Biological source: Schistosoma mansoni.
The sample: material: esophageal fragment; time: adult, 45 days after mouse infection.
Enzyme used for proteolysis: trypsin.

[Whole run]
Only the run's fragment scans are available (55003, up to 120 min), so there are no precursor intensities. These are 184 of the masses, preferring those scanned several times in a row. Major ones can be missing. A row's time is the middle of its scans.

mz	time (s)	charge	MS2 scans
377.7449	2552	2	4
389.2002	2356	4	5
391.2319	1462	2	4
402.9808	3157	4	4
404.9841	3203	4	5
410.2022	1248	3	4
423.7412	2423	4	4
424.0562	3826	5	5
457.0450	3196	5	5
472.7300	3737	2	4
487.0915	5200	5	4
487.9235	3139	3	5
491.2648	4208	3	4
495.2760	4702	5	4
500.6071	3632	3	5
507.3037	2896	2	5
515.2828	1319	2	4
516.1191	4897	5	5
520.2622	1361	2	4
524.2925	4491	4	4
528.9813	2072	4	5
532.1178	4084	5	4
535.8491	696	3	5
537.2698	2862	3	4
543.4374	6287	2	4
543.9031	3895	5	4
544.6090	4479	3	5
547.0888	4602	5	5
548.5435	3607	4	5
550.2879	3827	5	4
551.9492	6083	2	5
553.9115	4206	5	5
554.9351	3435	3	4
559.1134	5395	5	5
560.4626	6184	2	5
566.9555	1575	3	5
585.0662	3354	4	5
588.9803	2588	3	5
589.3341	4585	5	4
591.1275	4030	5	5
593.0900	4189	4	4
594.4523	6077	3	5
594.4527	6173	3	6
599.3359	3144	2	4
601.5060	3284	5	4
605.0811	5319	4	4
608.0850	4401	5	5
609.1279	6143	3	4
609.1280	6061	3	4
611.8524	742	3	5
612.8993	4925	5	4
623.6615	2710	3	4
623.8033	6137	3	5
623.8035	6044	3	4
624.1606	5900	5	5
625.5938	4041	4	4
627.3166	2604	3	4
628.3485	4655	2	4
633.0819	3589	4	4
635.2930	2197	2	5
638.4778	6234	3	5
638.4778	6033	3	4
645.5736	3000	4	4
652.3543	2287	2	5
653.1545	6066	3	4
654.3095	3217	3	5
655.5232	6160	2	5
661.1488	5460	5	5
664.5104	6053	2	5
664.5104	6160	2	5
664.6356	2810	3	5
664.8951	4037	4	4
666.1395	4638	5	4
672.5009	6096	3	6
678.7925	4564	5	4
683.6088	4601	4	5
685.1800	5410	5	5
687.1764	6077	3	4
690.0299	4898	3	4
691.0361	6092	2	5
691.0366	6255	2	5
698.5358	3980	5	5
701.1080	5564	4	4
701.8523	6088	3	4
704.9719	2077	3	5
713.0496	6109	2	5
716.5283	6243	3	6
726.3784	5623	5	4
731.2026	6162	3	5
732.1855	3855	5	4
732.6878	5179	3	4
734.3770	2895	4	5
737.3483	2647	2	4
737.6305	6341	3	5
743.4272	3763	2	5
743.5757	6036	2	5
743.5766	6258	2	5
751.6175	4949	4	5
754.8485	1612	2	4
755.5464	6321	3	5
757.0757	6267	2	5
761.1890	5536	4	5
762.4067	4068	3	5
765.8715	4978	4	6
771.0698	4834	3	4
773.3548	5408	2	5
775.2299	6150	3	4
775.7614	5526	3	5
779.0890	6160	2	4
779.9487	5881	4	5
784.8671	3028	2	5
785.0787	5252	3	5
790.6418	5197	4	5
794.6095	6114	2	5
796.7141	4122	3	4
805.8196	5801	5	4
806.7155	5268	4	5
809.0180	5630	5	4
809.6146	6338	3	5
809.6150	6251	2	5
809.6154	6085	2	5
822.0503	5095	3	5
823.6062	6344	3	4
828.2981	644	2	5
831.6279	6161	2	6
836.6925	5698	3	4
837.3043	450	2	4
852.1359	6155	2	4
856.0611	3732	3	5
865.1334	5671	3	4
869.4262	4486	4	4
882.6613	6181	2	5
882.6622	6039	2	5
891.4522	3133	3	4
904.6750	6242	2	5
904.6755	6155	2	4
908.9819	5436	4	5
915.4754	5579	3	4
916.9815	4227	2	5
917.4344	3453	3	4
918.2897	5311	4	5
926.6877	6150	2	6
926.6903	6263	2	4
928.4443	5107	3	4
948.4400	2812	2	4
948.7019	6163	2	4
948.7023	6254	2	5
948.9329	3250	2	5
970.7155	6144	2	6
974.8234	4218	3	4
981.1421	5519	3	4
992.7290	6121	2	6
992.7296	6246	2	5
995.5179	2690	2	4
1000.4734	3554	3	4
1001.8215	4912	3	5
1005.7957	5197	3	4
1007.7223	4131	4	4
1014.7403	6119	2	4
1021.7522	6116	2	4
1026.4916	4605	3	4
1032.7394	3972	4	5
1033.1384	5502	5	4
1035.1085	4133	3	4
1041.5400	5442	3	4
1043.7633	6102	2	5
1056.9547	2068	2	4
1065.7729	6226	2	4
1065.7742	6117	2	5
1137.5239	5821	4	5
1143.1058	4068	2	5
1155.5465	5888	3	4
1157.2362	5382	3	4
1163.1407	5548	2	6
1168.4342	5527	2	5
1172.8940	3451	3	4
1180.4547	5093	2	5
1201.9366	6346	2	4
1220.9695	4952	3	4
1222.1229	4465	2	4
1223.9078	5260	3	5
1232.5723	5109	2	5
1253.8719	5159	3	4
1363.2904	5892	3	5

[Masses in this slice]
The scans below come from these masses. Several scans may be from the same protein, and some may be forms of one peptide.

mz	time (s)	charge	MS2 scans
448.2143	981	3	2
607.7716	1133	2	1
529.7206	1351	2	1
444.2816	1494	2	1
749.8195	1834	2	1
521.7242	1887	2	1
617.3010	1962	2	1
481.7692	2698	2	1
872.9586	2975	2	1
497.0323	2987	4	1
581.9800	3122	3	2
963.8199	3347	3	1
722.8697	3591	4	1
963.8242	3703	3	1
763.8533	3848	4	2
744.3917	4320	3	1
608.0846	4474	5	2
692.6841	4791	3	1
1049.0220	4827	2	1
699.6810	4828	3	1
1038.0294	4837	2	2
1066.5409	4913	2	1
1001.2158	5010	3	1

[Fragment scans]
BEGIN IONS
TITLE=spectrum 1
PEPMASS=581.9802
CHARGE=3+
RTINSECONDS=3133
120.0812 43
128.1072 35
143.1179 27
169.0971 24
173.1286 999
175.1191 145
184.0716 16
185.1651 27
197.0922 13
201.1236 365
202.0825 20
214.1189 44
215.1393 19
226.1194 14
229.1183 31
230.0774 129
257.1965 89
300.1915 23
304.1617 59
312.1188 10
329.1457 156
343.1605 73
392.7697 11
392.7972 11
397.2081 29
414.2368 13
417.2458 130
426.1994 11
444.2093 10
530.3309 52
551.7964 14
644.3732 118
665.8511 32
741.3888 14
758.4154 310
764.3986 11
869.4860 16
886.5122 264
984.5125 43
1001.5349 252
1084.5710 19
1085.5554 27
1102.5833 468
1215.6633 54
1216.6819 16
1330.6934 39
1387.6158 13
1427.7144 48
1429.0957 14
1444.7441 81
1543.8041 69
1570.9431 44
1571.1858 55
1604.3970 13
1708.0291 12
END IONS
Putative peptide: SLVNDLTDKNNLLER
How sure: firm, 99%
Also possible: none close
Peaks accounted for: 173.13 is a2, 175.12 is y1, 201.12 is b2, 202.08 is ND-28 internal, 214.12 is VN internal, 215.14 is LT internal, 229.12 is DL internal, 230.08 is ND internal, 300.19 is b3, 304.16 is y2, 329.15 is VND internal, 343.16 is NDL internal, 397.21 is b4-17, 414.24 is b4, 417.25 is y3, 444.21 is NDLT internal, 530.33 is y4, 551.80 is y9^2, 644.37 is y5, 665.85 is y11^2, 741.39 is y6-17, 758.42 is y6, 869.49 is y7-17, 886.51 is y7, 984.51 is y8-17, 1001.53 is y8, 1084.57 is y9-18, 1085.56 is y9-17, 1102.58 is y9, 1215.66 is y10, 1330.69 is y11, 1427.71 is y12-17, 1444.74 is y12, 1543.80 is y13

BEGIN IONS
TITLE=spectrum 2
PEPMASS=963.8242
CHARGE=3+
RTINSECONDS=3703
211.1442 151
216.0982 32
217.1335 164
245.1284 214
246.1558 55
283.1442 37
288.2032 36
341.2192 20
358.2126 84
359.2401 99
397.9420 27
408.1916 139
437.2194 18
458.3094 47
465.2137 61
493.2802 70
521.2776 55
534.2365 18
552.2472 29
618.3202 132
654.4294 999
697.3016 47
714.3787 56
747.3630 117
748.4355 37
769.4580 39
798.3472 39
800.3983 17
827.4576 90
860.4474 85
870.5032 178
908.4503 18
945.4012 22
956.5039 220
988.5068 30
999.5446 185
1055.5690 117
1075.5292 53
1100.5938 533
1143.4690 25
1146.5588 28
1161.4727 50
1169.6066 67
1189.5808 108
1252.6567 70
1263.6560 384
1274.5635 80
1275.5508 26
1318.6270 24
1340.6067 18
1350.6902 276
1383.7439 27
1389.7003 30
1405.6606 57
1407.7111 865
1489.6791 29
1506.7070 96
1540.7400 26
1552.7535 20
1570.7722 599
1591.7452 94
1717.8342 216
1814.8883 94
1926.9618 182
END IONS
Putative peptide: RVDELTIEVNTLTSQ(+0.98)NSQLESENLR
How sure: good, 90%
Also possible: RVDELTIEVNTLTSQN(+0.98)SQLESENLR (speculative, 5%)
Peaks accounted for (best match): 288.20 is y2, 618.32 is y5, 714.38 is b6, 747.36 is y6, 827.46 is b7, 860.45 is y7, 956.50 is b8, 988.51 is y8, 1055.57 is b9, 1075.53 is y9, 1169.61 is b10, 1189.58 is y10, 1252.66 is b11-18, 1318.63 is y11, 1383.74 is b12, 1405.66 is y12, 1489.68 is y13-17, 1506.71 is y13, 1814.89 is b16

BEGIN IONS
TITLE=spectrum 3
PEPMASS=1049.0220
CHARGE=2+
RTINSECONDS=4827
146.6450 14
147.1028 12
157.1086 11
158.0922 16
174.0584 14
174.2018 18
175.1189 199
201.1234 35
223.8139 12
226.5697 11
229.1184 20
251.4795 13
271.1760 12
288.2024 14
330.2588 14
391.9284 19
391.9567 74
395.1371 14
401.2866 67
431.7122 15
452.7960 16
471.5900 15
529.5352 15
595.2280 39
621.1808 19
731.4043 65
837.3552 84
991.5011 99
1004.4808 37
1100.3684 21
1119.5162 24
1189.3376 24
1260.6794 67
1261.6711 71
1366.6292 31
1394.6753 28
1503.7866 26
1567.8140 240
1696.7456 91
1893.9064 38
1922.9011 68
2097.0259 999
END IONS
Putative peptide: DLQSEIESLSLENSELIR, carrying a sodium ion in place of a proton (+21.982 Da) at an undetermined site
How sure: tentative, 40%
Also possible: none close
Peaks accounted for: 157.11 is y1-18, 158.09 is y1-17, 175.12 is y1, 201.12 is a2, 229.12 is b2, 271.18 is y2-17, 288.20 is y2, 401.29 is y3, 595.23 is b5, 731.40 is y6, 837.36 is b7, 991.50 is y17^2, 1260.68 is y11, 1366.63 is b12, 1696.75 is b15, 1922.90 is b17, 2097.03 is parent

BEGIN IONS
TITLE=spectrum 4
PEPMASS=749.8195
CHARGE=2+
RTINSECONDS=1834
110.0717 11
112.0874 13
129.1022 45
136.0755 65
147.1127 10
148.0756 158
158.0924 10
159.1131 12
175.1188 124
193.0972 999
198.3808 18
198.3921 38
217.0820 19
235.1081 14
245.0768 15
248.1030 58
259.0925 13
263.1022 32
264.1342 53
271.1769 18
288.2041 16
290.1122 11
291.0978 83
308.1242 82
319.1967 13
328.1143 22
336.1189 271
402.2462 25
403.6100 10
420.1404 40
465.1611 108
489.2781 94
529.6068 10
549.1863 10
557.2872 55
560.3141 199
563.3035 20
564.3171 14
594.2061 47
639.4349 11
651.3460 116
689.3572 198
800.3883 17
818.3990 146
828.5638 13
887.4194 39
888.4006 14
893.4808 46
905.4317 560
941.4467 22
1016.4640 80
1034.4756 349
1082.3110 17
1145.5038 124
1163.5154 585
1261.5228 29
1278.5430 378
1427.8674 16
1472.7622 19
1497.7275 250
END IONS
Putative peptide: (+57.02)-YDEESEEASNLR
How sure: fair, 80%
Also possible: none close
Peaks accounted for: 112.09 is imm. R-17, 136.08 is imm. Y, 158.09 is y1-17, 175.12 is y1, 193.10 is a1, 217.08 is ES internal, 245.08 is DE internal, 259.09 is EE internal, 271.18 is y2-17, 288.20 is y2, 308.12 is a2, 336.12 is b2, 402.25 is y3, 465.16 is b3, 489.28 is y4, 560.31 is y5, 594.21 is b4, 689.36 is y6, 800.39 is y7-18, 818.40 is y7, 887.42 is y8-18, 888.40 is y8-17, 905.43 is y8, 1016.46 is y9-18, 1034.48 is y9, 1145.50 is y10-18, 1163.52 is y10, 1261.52 is y11-17, 1278.54 is y11

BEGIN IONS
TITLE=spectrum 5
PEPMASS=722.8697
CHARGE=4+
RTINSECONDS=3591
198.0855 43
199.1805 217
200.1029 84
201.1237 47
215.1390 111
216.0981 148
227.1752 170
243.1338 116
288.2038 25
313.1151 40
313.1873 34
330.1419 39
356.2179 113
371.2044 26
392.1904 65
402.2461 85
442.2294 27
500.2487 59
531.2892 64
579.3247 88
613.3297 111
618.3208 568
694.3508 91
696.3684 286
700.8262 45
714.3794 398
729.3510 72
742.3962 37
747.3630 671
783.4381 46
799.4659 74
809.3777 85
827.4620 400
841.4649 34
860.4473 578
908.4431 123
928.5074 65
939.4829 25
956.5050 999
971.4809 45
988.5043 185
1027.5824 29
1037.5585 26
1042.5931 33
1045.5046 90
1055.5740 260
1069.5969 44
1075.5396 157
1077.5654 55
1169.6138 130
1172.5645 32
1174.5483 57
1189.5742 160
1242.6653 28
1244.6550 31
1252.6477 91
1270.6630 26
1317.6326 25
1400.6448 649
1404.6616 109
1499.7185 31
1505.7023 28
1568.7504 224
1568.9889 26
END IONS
Relative to scan 2, the neutral mass is about 1.00 Da lighter. The peaks in common include that scan's b10, y2, y5, y6, y7, y8, y9 and y10. Shifted by that mass: scan 2's y11 to 1317.63, y12 to 1404.66.
Putative peptide: RVDELTIEVNTLTSQNSQLESENLR
How sure: firm, 99%
Also possible: none close
Peaks accounted for: 198.09 is NT-18 internal, 215.14 is LT internal, 216.10 is NT internal, 243.13 is EL internal, 288.20 is y2, 330.14 is SQN internal, 371.20 is b3, 402.25 is y3, 500.25 is b4, 531.29 is y4, 613.33 is b5, 618.32 is y5, 696.37 is b6-18, 714.38 is b6, 729.35 is y6-18, 747.36 is y6, 799.47 is a7, 827.46 is b7, 860.45 is y7, 908.44 is y16-18^2, 928.51 is a8, 939.48 is b8-17, 956.51 is b8, 971.48 is y8-17, 988.50 is y8, 1027.58 is a9, 1037.56 is b9-18, 1055.57 is b9, 1075.54 is y9, 1169.61 is b10, 1172.56 is y10-17, 1189.57 is y10, 1242.67 is a11, 1252.65 is b11-18, 1270.66 is b11, 1317.63 is y11, 1404.66 is y12
Probably co-isolated: LLELAQVPEEHVDDFASVR, 3+, precursor 723.04. Ions: 227.18 is b2, 356.22 is b3, 579.32 is y5, 694.35 is y6, 809.38 is y7, 1045.50 is y9, 1174.55 is y10, 1400.64 is y12, 1499.72 is y13

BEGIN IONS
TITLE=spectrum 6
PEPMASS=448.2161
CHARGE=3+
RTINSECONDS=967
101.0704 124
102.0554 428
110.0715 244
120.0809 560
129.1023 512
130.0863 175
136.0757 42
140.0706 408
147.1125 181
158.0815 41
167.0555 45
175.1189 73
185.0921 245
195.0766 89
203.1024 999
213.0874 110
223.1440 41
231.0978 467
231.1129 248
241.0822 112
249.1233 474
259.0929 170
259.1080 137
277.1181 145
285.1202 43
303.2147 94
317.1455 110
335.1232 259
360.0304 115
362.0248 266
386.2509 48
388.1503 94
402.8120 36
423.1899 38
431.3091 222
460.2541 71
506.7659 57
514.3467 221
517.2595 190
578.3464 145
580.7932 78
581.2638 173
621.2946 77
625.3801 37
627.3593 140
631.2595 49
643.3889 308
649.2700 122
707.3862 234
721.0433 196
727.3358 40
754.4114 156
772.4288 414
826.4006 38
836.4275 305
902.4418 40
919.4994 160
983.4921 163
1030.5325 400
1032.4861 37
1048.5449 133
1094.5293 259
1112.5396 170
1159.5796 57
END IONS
Putative peptide: TEEFEEM(+15.99)KRK
How sure: firm, 99%
Also possible: none close
Peaks accounted for: 102.06 is imm. E, 120.08 is imm. F, 129.10 is y1-18, 130.09 is y1-17, 147.11 is y1, 203.10 is a2, 213.09 is b2-18, 231.10 is b2, 303.21 is y2, 431.31 is y3, 514.35 is y4-64, 578.35 is y4, 621.29 is y9^2, 643.39 is y5-64, 707.39 is y5, 772.43 is y6-64, 836.43 is y6, 919.50 is y7-64, 983.49 is y7, 1048.54 is y8-64, 1094.53 is y8-18, 1112.54 is y8

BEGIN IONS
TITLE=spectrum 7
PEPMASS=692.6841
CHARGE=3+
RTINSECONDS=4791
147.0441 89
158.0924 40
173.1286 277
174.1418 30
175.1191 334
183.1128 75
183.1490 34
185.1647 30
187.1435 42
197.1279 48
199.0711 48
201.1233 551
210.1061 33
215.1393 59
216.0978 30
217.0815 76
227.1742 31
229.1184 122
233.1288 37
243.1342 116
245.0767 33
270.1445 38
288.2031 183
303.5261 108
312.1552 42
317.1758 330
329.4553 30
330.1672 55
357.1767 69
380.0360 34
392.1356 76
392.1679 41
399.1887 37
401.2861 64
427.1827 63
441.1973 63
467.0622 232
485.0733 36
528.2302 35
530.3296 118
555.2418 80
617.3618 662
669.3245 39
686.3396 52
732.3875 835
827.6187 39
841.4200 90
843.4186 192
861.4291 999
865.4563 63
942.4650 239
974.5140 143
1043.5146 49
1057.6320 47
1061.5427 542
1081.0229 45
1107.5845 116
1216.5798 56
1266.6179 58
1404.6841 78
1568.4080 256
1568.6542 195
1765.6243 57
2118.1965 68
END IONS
Putative peptide: DLQSEIESLSLEN(+0.98)SELIR
How sure: firm, 99%
Also possible: none close
Peaks accounted for: 158.09 is y1-17, 175.12 is y1, 199.07 is SE-18 internal, 201.12 is a2, 215.14 is EI-28 internal, 216.10 is QS internal, 217.08 is SE internal, 227.17 is LI internal, 229.12 is b2, 243.13 is EI internal, 245.08 is EN(+0.98) internal, 288.20 is y2, 312.16 is SEI-18 internal, 330.17 is SEI internal, 357.18 is b3, 401.29 is y3, 427.18 is b4-17, 530.33 is y4, 555.24 is b5-18, 617.36 is y5, 686.34 is b6, 732.39 is y6, 843.42 is y7-18, 861.43 is y7, 974.51 is y8, 1061.54 is y9

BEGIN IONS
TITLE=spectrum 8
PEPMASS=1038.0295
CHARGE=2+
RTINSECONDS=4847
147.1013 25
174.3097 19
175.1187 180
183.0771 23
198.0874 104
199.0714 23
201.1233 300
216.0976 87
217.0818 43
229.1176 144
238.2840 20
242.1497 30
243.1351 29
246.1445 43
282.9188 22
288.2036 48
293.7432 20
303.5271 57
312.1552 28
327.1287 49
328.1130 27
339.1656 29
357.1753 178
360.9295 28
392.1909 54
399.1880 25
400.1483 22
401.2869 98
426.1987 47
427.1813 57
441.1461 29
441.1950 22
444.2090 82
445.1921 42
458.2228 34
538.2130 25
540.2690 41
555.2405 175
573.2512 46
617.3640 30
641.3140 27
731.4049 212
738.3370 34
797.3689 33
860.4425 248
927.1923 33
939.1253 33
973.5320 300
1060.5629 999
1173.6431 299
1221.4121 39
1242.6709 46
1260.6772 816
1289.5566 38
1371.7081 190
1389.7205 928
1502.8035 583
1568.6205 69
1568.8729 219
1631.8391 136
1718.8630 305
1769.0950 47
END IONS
Against scan 7, this peptide measures about 0.99 Da lighter. Recurring here: scan 7's b2, b3, y1, y2, y3 and y5. Moved by the same mass: that scan's y6 to 731.40, y7 to 860.44, y8 to 973.53, y9 to 1060.56.
Putative peptide: DLQSEIESLSLENSELIR
How sure: firm, 99%
Also possible: none close
Peaks accounted for: 175.12 is y1, 198.09 is QS-18 internal, 199.07 is SE-18 internal, 201.12 is a2, 216.10 is QS internal, 217.08 is SE internal, 229.12 is b2, 242.15 is LQ internal, 243.14 is EI internal, 288.20 is y2, 339.17 is b3-18, 357.18 is b3, 401.29 is y3, 426.20 is b4-18, 427.18 is b4-17, 444.21 is b4, 458.22 is LQSE internal, 555.24 is b5-18, 573.25 is b5, 617.36 is y5, 731.40 is y6, 797.37 is b7-18, 860.44 is y7, 973.53 is y8, 1060.56 is y9, 1173.64 is y10, 1242.67 is y11-18, 1260.68 is y11, 1371.71 is y12-18, 1389.72 is y12, 1502.80 is y13, 1631.84 is y14, 1718.86 is y15

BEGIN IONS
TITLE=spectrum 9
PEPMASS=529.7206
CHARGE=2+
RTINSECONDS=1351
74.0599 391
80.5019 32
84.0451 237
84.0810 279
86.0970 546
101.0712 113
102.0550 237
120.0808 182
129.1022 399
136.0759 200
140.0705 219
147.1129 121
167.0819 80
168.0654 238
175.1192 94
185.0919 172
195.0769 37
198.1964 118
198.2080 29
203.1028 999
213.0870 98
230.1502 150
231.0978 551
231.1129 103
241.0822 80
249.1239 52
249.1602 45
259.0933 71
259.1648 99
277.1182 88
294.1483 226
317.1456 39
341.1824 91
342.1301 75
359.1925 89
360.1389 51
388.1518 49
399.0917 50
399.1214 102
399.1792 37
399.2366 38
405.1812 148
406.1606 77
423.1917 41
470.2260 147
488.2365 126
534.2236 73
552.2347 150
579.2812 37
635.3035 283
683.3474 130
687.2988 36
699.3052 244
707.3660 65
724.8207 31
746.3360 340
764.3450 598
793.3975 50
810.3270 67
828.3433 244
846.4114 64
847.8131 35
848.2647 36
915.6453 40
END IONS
Compared with scan 6, the neutral mass is about 284.20 Da lighter. Shared peaks include scan 6's b2 and y1. Moved by the same mass: scan 6's y4 to 294.15 (y2 here), y5 to 423.19 (y3 here), y6 to 552.23 (y4 here), y7 to 699.31 (y5 here), y8 to 828.34 (y6 here).
Putative peptide: TEEFEEM(+15.99)K
How sure: firm, 99%
Also possible: none close
Peaks accounted for: 74.06 is a1, 84.05 is imm. E-18, 84.08 is imm. K-17, 102.06 is imm. E, 120.08 is imm. F, 129.10 is y1-18, 147.11 is y1, 203.10 is a2, 213.09 is b2-18, 230.15 is y2-64, 231.10 is b2, 277.12 is y2-17, 294.15 is y2, 342.13 is b3-18, 359.19 is y3-64, 360.14 is b3, 405.18 is y3-18, 406.16 is y3-17, 423.19 is y3, 488.24 is y4-64, 534.22 is y4-18, 552.23 is y4, 635.30 is y5-64, 699.31 is y5, 764.35 is y6-64, 810.33 is y6-18, 828.34 is y6

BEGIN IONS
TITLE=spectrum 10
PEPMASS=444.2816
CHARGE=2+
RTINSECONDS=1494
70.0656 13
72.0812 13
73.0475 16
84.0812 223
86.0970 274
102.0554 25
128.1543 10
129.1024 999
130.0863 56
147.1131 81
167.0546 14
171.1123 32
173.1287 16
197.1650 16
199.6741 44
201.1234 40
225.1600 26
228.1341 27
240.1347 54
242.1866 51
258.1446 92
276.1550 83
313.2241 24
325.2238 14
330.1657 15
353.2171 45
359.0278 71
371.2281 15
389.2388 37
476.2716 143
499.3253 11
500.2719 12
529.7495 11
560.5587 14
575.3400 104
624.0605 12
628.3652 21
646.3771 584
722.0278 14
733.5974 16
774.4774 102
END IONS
Putative peptide: LKAVSLEK
How sure: firm, 99%
Also possible: none close
Peaks accounted for: 72.08 is imm. V, 84.08 is imm. K-17, 86.10 is imm. L/I, 102.06 is imm. E, 129.10 is y1-18, 130.09 is y1-17, 147.11 is y1, 171.11 is AV internal, 173.13 is SL-28 internal, 201.12 is SL internal, 225.16 is b2-17, 242.19 is b2, 258.14 is y2-18, 276.16 is y2, 313.22 is b3, 330.17 is SLE internal, 371.23 is b7^2, 389.24 is y3, 476.27 is y4, 499.33 is b5, 575.34 is y5, 628.37 is y6-18, 646.38 is y6, 774.48 is y7

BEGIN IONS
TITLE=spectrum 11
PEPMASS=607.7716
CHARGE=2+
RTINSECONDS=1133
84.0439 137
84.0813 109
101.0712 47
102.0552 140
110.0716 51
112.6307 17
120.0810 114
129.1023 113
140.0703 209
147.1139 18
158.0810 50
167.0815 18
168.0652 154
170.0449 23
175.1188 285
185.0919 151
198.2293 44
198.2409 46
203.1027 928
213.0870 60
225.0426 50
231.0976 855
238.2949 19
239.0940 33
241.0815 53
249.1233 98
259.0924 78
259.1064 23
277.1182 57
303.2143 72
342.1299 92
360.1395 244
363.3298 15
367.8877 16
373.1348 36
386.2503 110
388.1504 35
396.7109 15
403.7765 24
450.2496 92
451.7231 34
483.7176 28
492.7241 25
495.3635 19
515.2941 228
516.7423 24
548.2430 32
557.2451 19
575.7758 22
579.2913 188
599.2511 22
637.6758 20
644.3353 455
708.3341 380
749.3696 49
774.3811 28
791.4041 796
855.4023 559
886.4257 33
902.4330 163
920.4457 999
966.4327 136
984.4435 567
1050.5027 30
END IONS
Against scan 6, the neutral mass is about 128.10 Da lighter. Shared peaks include that scan's b2. Shifted by that mass: that scan's y2 to 175.12 (y1 here), y3 to 303.21 (y2 here), y4 to 450.25 (y3 here), y5 to 579.29 (y4 here), y6 to 708.33 (y5 here).
Putative peptide: TEEFEEM(+15.99)KR
How sure: firm, 99%
Also possible: none close
Peaks accounted for: 84.04 is imm. E-18, 84.08 is imm. K-17, 102.06 is imm. E, 120.08 is imm. F, 175.12 is y1, 203.10 is a2, 213.09 is b2-18, 231.10 is b2, 241.08 is EE-18 internal, 249.12 is EF-28 internal, 259.09 is EE internal, 259.11 is EF-18 internal, 277.12 is EF internal, 303.21 is y2, 342.13 is b3-18, 360.14 is b3, 386.25 is y3-64, 450.25 is y3, 483.72 is y7-18^2, 492.72 is y7^2, 515.29 is y4-64, 548.24 is y8-18^2, 557.25 is y8^2, 575.78 is parent-64^2, 579.29 is y4, 644.34 is y5-64, 708.33 is y5, 791.40 is y6-64, 855.40 is y6, 920.45 is y7-64, 966.43 is y7-18, 984.44 is y7

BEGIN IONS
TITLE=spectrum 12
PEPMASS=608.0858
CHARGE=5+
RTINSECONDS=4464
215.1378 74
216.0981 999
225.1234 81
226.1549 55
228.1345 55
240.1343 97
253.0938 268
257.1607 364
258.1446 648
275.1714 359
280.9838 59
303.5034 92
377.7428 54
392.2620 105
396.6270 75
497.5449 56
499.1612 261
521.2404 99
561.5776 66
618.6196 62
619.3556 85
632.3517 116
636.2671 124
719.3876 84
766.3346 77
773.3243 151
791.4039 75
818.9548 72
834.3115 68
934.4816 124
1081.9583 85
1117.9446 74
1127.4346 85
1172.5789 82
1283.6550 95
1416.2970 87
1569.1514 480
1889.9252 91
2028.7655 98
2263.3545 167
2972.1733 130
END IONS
Putative peptide: SQLEAERDNLASALHDAEEALHDMDQK
How sure: tentative, 60%
Also possible: none close
Peaks accounted for: 216.10 is b2, 257.16 is y2-18, 258.14 is y2-17, 275.17 is y2, 499.16 is HDMD internal, 521.24 is y4, 636.27 is y5, 773.32 is y6

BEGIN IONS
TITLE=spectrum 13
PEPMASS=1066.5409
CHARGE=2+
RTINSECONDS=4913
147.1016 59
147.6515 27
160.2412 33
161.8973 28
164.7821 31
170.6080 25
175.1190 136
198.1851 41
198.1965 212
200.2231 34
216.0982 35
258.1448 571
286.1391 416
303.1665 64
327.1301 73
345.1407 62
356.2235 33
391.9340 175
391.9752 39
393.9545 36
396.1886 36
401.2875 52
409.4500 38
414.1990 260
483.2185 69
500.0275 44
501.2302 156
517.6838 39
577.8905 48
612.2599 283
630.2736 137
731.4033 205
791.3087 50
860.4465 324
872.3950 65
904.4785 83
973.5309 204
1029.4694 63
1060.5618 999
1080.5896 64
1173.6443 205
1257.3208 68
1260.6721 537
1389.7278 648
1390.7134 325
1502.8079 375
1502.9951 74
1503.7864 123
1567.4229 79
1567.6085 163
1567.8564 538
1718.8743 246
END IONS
Relative to scan 8, the neutral mass is about 57.02 Da heavier. The peaks in common include that scan's y7, y8, y9, y10, y11, y12, y13 and y15. Shifted by that mass: that scan's b2 to 286.14, b3 to 414.20, b4 to 501.23, b5 to 630.27.
Putative peptide: (+57.02)-DLQSEIESLSLENSELIR
How sure: fair, 65%
Also possible: none close
Peaks accounted for: 175.12 is y1, 216.10 is QS internal, 258.14 is a2, 286.14 is b2, 327.13 is QSE-18 internal, 345.14 is QSE internal, 396.19 is b3-18, 401.29 is y3, 414.20 is b3, 483.22 is b4-18, 501.23 is b4, 612.26 is b5-18, 630.27 is b5, 731.40 is y6, 860.45 is y7, 872.40 is b7, 973.53 is y8, 1060.56 is y9, 1173.64 is y10, 1260.67 is y11, 1389.73 is y12, 1502.81 is y13, 1718.87 is y15

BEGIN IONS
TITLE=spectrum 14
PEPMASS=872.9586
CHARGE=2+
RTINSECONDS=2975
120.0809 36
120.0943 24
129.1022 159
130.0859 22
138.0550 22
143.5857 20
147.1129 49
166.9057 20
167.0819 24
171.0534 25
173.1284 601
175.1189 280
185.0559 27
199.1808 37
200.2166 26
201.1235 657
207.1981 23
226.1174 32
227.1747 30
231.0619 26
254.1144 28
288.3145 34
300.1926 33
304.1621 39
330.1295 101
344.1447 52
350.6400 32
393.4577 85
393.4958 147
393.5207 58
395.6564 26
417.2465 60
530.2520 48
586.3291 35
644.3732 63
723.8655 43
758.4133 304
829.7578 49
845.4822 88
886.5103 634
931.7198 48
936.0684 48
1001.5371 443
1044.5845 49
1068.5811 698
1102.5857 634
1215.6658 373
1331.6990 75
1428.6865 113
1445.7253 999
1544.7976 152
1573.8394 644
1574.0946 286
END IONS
Relative to scan 1, this peptide measures about 0.98 Da heavier. Recurring here: that scan's y2, y3, y5, y6, y7, y8, y9 and y10. Shifted by that mass: that scan's y12 to 1445.73, y13 to 1544.80.
Putative peptide: SLVN(+0.98)DLTDKNNLLER
How sure: fair, 75%
Also possible: none close
Peaks accounted for: 173.13 is a2, 175.12 is y1, 199.18 is LL-28 internal, 201.12 is b2, 227.17 is LL internal, 231.06 is N(+0.98)D internal, 300.19 is b3, 304.16 is y2, 330.13 is VN(+0.98)D internal, 344.14 is N(+0.98)DL internal, 417.25 is y3, 644.37 is y5, 758.41 is y6, 886.51 is y7, 1001.54 is y8, 1102.59 is y9, 1215.67 is y10, 1428.69 is y12-17, 1445.73 is y12, 1544.80 is y13

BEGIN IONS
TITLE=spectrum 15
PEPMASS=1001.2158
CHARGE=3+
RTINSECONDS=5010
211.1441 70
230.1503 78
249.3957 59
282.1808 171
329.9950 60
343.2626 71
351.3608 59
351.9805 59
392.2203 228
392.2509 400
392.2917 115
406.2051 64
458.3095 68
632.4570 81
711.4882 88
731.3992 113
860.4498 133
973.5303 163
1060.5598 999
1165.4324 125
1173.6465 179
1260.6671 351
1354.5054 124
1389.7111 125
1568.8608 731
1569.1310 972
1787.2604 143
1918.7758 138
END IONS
Compared with scan 8, the neutral mass is about 926.58 Da heavier. Recurring here: scan 8's y6, y7, y8, y9, y10, y11 and y12.
Putative peptide: TKLTLEIKDLQSEIESLSLENSELIR
How sure: good, 90%
Also possible: none close
Peaks accounted for: 230.15 is b2, 731.40 is y6, 860.45 is y7, 973.53 is y8, 1060.56 is y9, 1173.65 is y10, 1260.67 is y11, 1389.71 is y12

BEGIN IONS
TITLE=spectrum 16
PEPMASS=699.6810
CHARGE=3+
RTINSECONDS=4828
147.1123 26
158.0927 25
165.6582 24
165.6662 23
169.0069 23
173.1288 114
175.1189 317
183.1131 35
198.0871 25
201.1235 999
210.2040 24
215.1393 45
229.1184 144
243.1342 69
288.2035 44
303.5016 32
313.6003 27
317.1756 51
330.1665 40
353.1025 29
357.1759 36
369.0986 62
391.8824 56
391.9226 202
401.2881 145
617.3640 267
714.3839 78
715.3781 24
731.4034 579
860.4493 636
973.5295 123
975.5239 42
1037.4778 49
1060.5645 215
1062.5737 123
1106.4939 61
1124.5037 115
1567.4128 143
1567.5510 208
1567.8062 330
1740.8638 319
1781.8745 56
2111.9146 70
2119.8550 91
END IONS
Relative to scan 8, the neutral mass is about 21.98 Da heavier. Shared peaks include that scan's y1, y2, y3, y5, y6, y7, y8 and y9. Moved by the same mass: scan 8's y15 to 1740.86.
Putative peptide: DLQSEIESLSLENSELIR plus a sodium ion in place of a proton (+21.982 Da), site not determined
How sure: good, 90%
Also possible: none close
Peaks accounted for: 158.09 is y1-17, 175.12 is y1, 201.12 is a2, 215.14 is IE-28 internal, 229.12 is b2, 243.13 is IE internal, 288.20 is y2, 330.17 is IES internal, 357.18 is b3, 401.29 is y3, 617.36 is y5, 714.38 is y6-17, 731.40 is y6, 860.45 is y7, 973.53 is y8, 1037.48 is b9, 1060.56 is y9, 1106.49 is b10-18, 1124.50 is b10, 1740.86 is y15

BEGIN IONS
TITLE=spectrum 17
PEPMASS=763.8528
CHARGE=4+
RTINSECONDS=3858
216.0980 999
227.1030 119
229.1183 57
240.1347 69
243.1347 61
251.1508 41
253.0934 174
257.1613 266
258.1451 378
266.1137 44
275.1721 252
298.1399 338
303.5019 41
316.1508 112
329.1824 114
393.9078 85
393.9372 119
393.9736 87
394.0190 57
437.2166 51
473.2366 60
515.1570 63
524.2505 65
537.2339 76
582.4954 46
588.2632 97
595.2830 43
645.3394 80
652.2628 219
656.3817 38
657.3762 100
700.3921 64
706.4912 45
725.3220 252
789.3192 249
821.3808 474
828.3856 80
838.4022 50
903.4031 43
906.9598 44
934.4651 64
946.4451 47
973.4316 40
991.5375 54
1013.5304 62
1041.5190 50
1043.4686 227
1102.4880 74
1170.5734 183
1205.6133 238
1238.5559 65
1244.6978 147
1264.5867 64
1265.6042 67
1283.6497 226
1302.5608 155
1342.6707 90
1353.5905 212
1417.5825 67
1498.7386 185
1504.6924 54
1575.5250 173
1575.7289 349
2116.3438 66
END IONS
Putative peptide: SQLEAERDNLASALHDAEEALHDM(+15.99)DQK
How sure: good, 90%
Also possible: none close
Peaks accounted for: 216.10 is b2, 257.16 is y2-18, 258.15 is y2-17, 275.17 is y2, 329.18 is b3, 437.22 is ALHD internal, 473.24 is y4-64, 515.16 is HDM(+15.99)D internal, 537.23 is y4, 588.26 is y5-64, 652.26 is y5, 725.32 is y6-64, 789.32 is y6, 838.40 is y7-64, 946.45 is y25^3, 973.43 is y8, 1043.47 is b9, 1102.49 is y9, 1302.56 is y11, 1353.59 is y24-18^2, 1417.58 is y12, 1498.74 is b14

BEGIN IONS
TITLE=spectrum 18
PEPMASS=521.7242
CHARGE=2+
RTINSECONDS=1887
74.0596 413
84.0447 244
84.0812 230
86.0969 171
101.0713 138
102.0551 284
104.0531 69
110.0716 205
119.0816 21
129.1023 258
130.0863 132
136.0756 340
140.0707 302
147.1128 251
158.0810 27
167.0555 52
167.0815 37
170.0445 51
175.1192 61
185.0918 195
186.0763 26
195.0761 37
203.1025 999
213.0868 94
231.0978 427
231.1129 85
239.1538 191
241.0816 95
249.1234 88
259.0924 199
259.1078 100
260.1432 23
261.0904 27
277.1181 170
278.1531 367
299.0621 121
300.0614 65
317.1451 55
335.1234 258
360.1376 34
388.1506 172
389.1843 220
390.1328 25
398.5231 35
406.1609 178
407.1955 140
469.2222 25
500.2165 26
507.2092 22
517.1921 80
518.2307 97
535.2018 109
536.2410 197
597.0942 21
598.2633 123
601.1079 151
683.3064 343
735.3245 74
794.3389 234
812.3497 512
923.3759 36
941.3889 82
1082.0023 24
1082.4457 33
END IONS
Compared with scan 9, this peptide measures about 15.99 Da lighter. The peaks in common include that scan's b2, b3 and y1. Shifted by that mass: scan 9's y2 to 278.15, y3 to 407.20, y4 to 536.24, y5 to 683.31, y6 to 812.35.
Putative peptide: TEEFEEMK
How sure: firm, 99%
Also possible: none close
Peaks accounted for: 74.06 is a1, 84.04 is imm. E-18, 84.08 is imm. K-17, 102.06 is imm. E, 104.05 is imm. M, 129.10 is y1-18, 130.09 is y1-17, 147.11 is y1, 203.10 is a2, 213.09 is b2-18, 231.10 is b2, 241.08 is EE-18 internal, 249.12 is EF-28 internal, 259.09 is EE internal, 259.11 is EF-18 internal, 260.14 is y2-18, 261.09 is EM internal, 277.12 is EF internal, 278.15 is y2, 360.14 is b3, 388.15 is EEF-18 internal, 389.18 is y3-18, 390.13 is EEM internal, 406.16 is EEF internal, 407.20 is y3, 507.21 is b4, 518.23 is y4-18, 535.20 is EEFE internal, 536.24 is y4, 683.31 is y5, 794.34 is y6-18, 812.35 is y6, 923.38 is y7-18, 941.39 is y7

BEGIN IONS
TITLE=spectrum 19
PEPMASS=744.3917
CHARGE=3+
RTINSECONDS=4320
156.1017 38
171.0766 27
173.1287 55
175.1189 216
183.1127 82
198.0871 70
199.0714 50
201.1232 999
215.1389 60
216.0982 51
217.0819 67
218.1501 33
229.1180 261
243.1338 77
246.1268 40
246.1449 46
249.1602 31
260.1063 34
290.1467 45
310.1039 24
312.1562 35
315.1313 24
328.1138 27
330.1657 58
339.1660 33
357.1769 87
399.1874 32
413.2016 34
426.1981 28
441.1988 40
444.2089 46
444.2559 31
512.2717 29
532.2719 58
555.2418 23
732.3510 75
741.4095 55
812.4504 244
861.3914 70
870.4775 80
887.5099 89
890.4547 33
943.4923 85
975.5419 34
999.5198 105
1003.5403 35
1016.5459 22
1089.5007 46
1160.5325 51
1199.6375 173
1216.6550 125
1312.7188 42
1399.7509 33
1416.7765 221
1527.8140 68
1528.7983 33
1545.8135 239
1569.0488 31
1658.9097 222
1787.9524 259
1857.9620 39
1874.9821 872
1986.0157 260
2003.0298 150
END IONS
Relative to scan 8, the neutral mass is about 156.11 Da heavier. Recurring here: that scan's b2, b3, b4 and y1. Moved by the same mass: that scan's y6 to 887.51 (y7 here), y7 to 1016.55 (y8 here), y9 to 1216.66 (y10 here), y11 to 1416.78 (y12 here), y12 to 1545.81 (y13 here).
Putative peptide: DLQSEIESLSLENSELIRR
How sure: firm, 99%
Also possible: none close
Peaks accounted for: 175.12 is y1, 198.09 is QS-18 internal, 199.07 is SE-18 internal, 201.12 is a2, 215.14 is EI-28 internal, 216.10 is QS internal, 217.08 is SE internal, 229.12 is b2, 243.13 is EI internal, 312.16 is SEI-18 internal, 330.17 is SEI internal, 339.17 is b3-18, 357.18 is b3, 426.20 is b4-18, 444.21 is b4, 444.26 is y7^2, 555.24 is b5-18, 870.48 is y7-17, 887.51 is y7, 999.52 is y8-17, 1016.55 is y8, 1199.64 is y10-17, 1216.66 is y10, 1312.72 is y11-17, 1399.75 is y12-17, 1416.78 is y12, 1527.81 is y13-18, 1528.80 is y13-17, 1545.81 is y13, 1658.91 is y14, 1787.95 is y15, 1857.96 is y16-17, 1874.98 is y16, 1986.02 is y17-17, 2003.03 is y17
Probably co-isolated: KLEADLAAMQADLEEAANEAK, 3+, precursor 744.36. Ions: 218.15 is y2, 532.27 is y5, 732.35 is y7, 741.41 is b7, 812.45 is b8, 861.39 is y8, 943.49 is b9, 1089.50 is y10

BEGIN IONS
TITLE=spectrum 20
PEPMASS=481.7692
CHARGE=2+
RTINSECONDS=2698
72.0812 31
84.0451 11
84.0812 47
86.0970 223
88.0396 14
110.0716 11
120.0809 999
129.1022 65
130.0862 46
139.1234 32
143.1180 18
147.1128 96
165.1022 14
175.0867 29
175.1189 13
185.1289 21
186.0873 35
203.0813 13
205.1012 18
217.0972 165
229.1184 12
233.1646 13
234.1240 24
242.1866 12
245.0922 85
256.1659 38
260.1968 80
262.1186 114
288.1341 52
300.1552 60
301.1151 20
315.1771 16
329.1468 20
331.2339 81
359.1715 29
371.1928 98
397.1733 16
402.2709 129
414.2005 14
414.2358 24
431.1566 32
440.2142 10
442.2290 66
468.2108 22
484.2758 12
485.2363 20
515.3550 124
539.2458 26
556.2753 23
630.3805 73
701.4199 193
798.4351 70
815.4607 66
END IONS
Putative peptide: FNADIAALK
How sure: firm, 99%
Also possible: none close
Peaks accounted for: 84.08 is imm. K-17, 86.10 is imm. L/I, 88.04 is imm. D, 120.08 is imm. F, 129.10 is y1-18, 130.09 is y1-17, 147.11 is y1, 185.13 is IA internal, 186.09 is NA internal, 229.12 is DI internal, 234.12 is a2, 242.19 is y2-18, 245.09 is b2-17, 256.17 is IAA internal, 260.20 is y2, 262.12 is b2, 300.16 is ADI internal, 301.12 is NAD internal, 331.23 is y3, 371.19 is ADIA internal, 402.27 is y4, 414.20 is NADI internal, 431.16 is b4-17, 515.36 is y5, 630.38 is y6, 701.42 is y7, 798.44 is y8-17, 815.46 is y8

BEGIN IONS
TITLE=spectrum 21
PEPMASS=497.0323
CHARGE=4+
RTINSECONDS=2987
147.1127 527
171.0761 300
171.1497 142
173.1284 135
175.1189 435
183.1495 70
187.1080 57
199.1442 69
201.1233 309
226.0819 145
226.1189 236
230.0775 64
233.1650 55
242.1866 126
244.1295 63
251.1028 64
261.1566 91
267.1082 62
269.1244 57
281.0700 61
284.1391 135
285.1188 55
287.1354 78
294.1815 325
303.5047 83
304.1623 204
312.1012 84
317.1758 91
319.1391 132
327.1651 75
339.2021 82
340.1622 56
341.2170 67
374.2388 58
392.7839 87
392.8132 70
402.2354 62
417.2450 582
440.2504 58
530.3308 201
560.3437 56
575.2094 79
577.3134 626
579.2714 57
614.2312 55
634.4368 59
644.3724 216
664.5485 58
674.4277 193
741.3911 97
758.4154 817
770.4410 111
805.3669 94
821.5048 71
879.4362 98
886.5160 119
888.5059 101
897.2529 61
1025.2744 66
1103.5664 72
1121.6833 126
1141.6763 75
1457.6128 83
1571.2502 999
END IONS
Compared with scan 1, this peptide measures about 241.18 Da heavier. Recurring here: scan 1's y1, y2, y3, y4, y5, y6 and y7.
Putative peptide: LKSLVNDLTDKNNLLER
How sure: firm, 99%
Also possible: none close
Peaks accounted for: 175.12 is y1, 242.19 is b2, 287.14 is y2-17, 304.16 is y2, 341.22 is NLL internal, 417.25 is y3, 530.33 is y4, 644.37 is y5, 741.39 is y6-17, 758.42 is y6, 770.44 is b7, 886.52 is y7

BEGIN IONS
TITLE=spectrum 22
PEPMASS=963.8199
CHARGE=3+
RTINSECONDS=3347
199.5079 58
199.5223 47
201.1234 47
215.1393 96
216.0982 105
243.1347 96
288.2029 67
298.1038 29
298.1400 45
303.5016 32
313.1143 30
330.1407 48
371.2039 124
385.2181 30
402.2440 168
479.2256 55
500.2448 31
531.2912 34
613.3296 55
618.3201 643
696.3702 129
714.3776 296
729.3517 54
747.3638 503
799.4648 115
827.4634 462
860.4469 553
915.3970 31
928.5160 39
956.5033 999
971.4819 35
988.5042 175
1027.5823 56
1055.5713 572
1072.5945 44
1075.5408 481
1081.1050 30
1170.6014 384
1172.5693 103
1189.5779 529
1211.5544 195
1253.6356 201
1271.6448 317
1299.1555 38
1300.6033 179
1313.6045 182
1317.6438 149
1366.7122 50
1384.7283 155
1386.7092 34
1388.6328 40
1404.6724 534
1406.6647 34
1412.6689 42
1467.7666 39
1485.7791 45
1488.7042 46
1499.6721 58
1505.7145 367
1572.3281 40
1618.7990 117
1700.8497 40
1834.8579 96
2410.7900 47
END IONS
The same precursor as scan 2, but 6 min earlier. A modification may sit on another residue here, which would move the fragments between the two sites. Shared peaks include scan 2's b9, y2, y5, y6, y7, y8, y9 and y10.
Putative peptide: RVDELTIEVN(+0.98)TLTSQNSQLESENLR
How sure: firm, 99%
Also possible: none close
Peaks accounted for: 215.14 is LT internal, 216.10 is SQ internal, 243.13 is EL internal, 288.20 is y2, 330.14 is SQN internal, 371.20 is b3, 385.22 is y3-17, 402.24 is y3, 500.24 is b4, 531.29 is y4, 613.33 is b5, 618.32 is y5, 696.37 is b6-18, 714.38 is b6, 729.35 is y6-18, 747.36 is y6, 799.46 is a7, 827.46 is b7, 860.45 is y7, 956.50 is b8, 971.48 is y8-17, 988.50 is y8, 1027.58 is a9, 1055.57 is b9, 1075.54 is y9, 1170.60 is b10, 1189.58 is y10, 1253.64 is b11-18, 1271.64 is b11, 1300.60 is y11-17, 1317.64 is y11, 1366.71 is b12-18, 1384.73 is b12, 1404.67 is y12, 1467.77 is b13-18, 1485.78 is b13, 1488.70 is y13-17, 1505.71 is y13, 1618.80 is y14, 1834.86 is y16

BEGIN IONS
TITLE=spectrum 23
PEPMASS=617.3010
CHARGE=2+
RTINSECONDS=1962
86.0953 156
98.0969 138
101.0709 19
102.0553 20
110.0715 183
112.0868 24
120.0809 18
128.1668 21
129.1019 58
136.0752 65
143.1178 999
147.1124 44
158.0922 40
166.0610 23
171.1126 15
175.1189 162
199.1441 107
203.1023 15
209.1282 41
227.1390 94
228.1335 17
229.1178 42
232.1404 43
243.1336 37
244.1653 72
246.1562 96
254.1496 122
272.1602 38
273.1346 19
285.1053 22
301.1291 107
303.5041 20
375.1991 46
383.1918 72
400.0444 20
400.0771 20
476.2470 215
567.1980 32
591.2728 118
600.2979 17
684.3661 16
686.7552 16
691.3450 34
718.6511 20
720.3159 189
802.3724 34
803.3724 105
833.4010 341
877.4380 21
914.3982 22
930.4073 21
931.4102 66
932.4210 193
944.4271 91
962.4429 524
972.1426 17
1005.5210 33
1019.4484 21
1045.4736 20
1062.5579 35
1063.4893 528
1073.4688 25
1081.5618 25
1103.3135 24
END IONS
Putative peptide: (+57.02)-ITELEDTAER
How sure: good, 85%
Also possible: none close
Peaks accounted for: 86.10 is imm. L/I, 102.06 is imm. E, 112.09 is imm. R-17, 143.12 is a1, 158.09 is y1-17, 171.11 is b1, 175.12 is y1, 243.13 is EL internal, 244.17 is a2, 254.15 is b2-18, 272.16 is b2, 375.20 is y3, 383.19 is b3-18, 476.25 is y4, 591.27 is y5, 720.32 is y6, 833.40 is y7, 944.43 is y8-18, 962.44 is y8, 1045.47 is y9-18, 1063.49 is y9

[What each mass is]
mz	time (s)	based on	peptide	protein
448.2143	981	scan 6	TEEFEEM(+15.99)KRK	Paramyosin (P06198)
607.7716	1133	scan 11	TEEFEEM(+15.99)KR	Paramyosin (P06198)
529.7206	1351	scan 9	TEEFEEM(+15.99)K	Paramyosin (P06198)
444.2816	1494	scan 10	LKAVSLEK	Paramyosin (P06198)
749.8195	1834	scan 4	(+57.02)-YDEESEEASNLR (uncertain)	Paramyosin (P06198), if the peptide is right
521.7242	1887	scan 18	TEEFEEMK	Paramyosin (P06198)
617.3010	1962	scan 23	(+57.02)-ITELEDTAER	Paramyosin (P06198)
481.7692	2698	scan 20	FNADIAALK	Paramyosin (P06198)
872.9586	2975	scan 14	SLVN(+0.98)DLTDKNNLLER (uncertain)	Paramyosin (P06198), if the peptide is right
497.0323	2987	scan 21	LKSLVNDLTDKNNLLER	Paramyosin (P06198)
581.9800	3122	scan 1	SLVNDLTDKNNLLER	Paramyosin (P06198)
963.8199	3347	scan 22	RVDELTIEVN(+0.98)TLTSQNSQLESENLR	Paramyosin (P06198)
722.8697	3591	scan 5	RVDELTIEVNTLTSQNSQLESENLR	Paramyosin (P06198)
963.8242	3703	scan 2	RVDELTIEVNTLTSQ(+0.98)NSQLESENLR (site uncertain)	Paramyosin (P06198)
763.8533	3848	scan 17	SQLEAERDNLASALHDAEEALHDM(+15.99)DQK	Paramyosin (P06198)
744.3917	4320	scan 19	DLQSEIESLSLENSELIRR	Paramyosin (P06198)
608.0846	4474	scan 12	SQLEAERDNLASALHDAEEALHDMDQK (uncertain)	Paramyosin (P06198), if the peptide is right
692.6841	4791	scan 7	DLQSEIESLSLEN(+0.98)SELIR	Paramyosin (P06198)
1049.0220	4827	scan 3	DLQSEIESLSLENSELIR, carrying a sodium ion in place of a proton (+21.982 Da) at an undetermined site (only a guess)	Paramyosin (P06198), if the peptide is right
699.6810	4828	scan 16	DLQSEIESLSLENSELIR + a sodium ion in place of a proton (+21.982 Da) (site open)	Paramyosin (P06198)
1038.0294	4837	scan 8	DLQSEIESLSLENSELIR	Paramyosin (P06198)
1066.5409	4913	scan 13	(+57.02)-DLQSEIESLSLENSELIR (uncertain)	Paramyosin (P06198), if the peptide is right
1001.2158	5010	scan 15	TKLTLEIKDLQSEIESLSLENSELIR	Paramyosin (P06198)

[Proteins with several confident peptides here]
- Scans 1, 2, 5, 6, 7, 8, 9, 10, 11, 15, 16, 17, 18, 19, 20, 21, 22 and 23: 13 peptides of Paramyosin (P06198). These scans cover residues 280-288, 299-308, 313-322, 325-332, 335-361, 375-416 and 447-473 of its 866 residues. Scans 3, 4, 12, 13 and 14 may belong here too.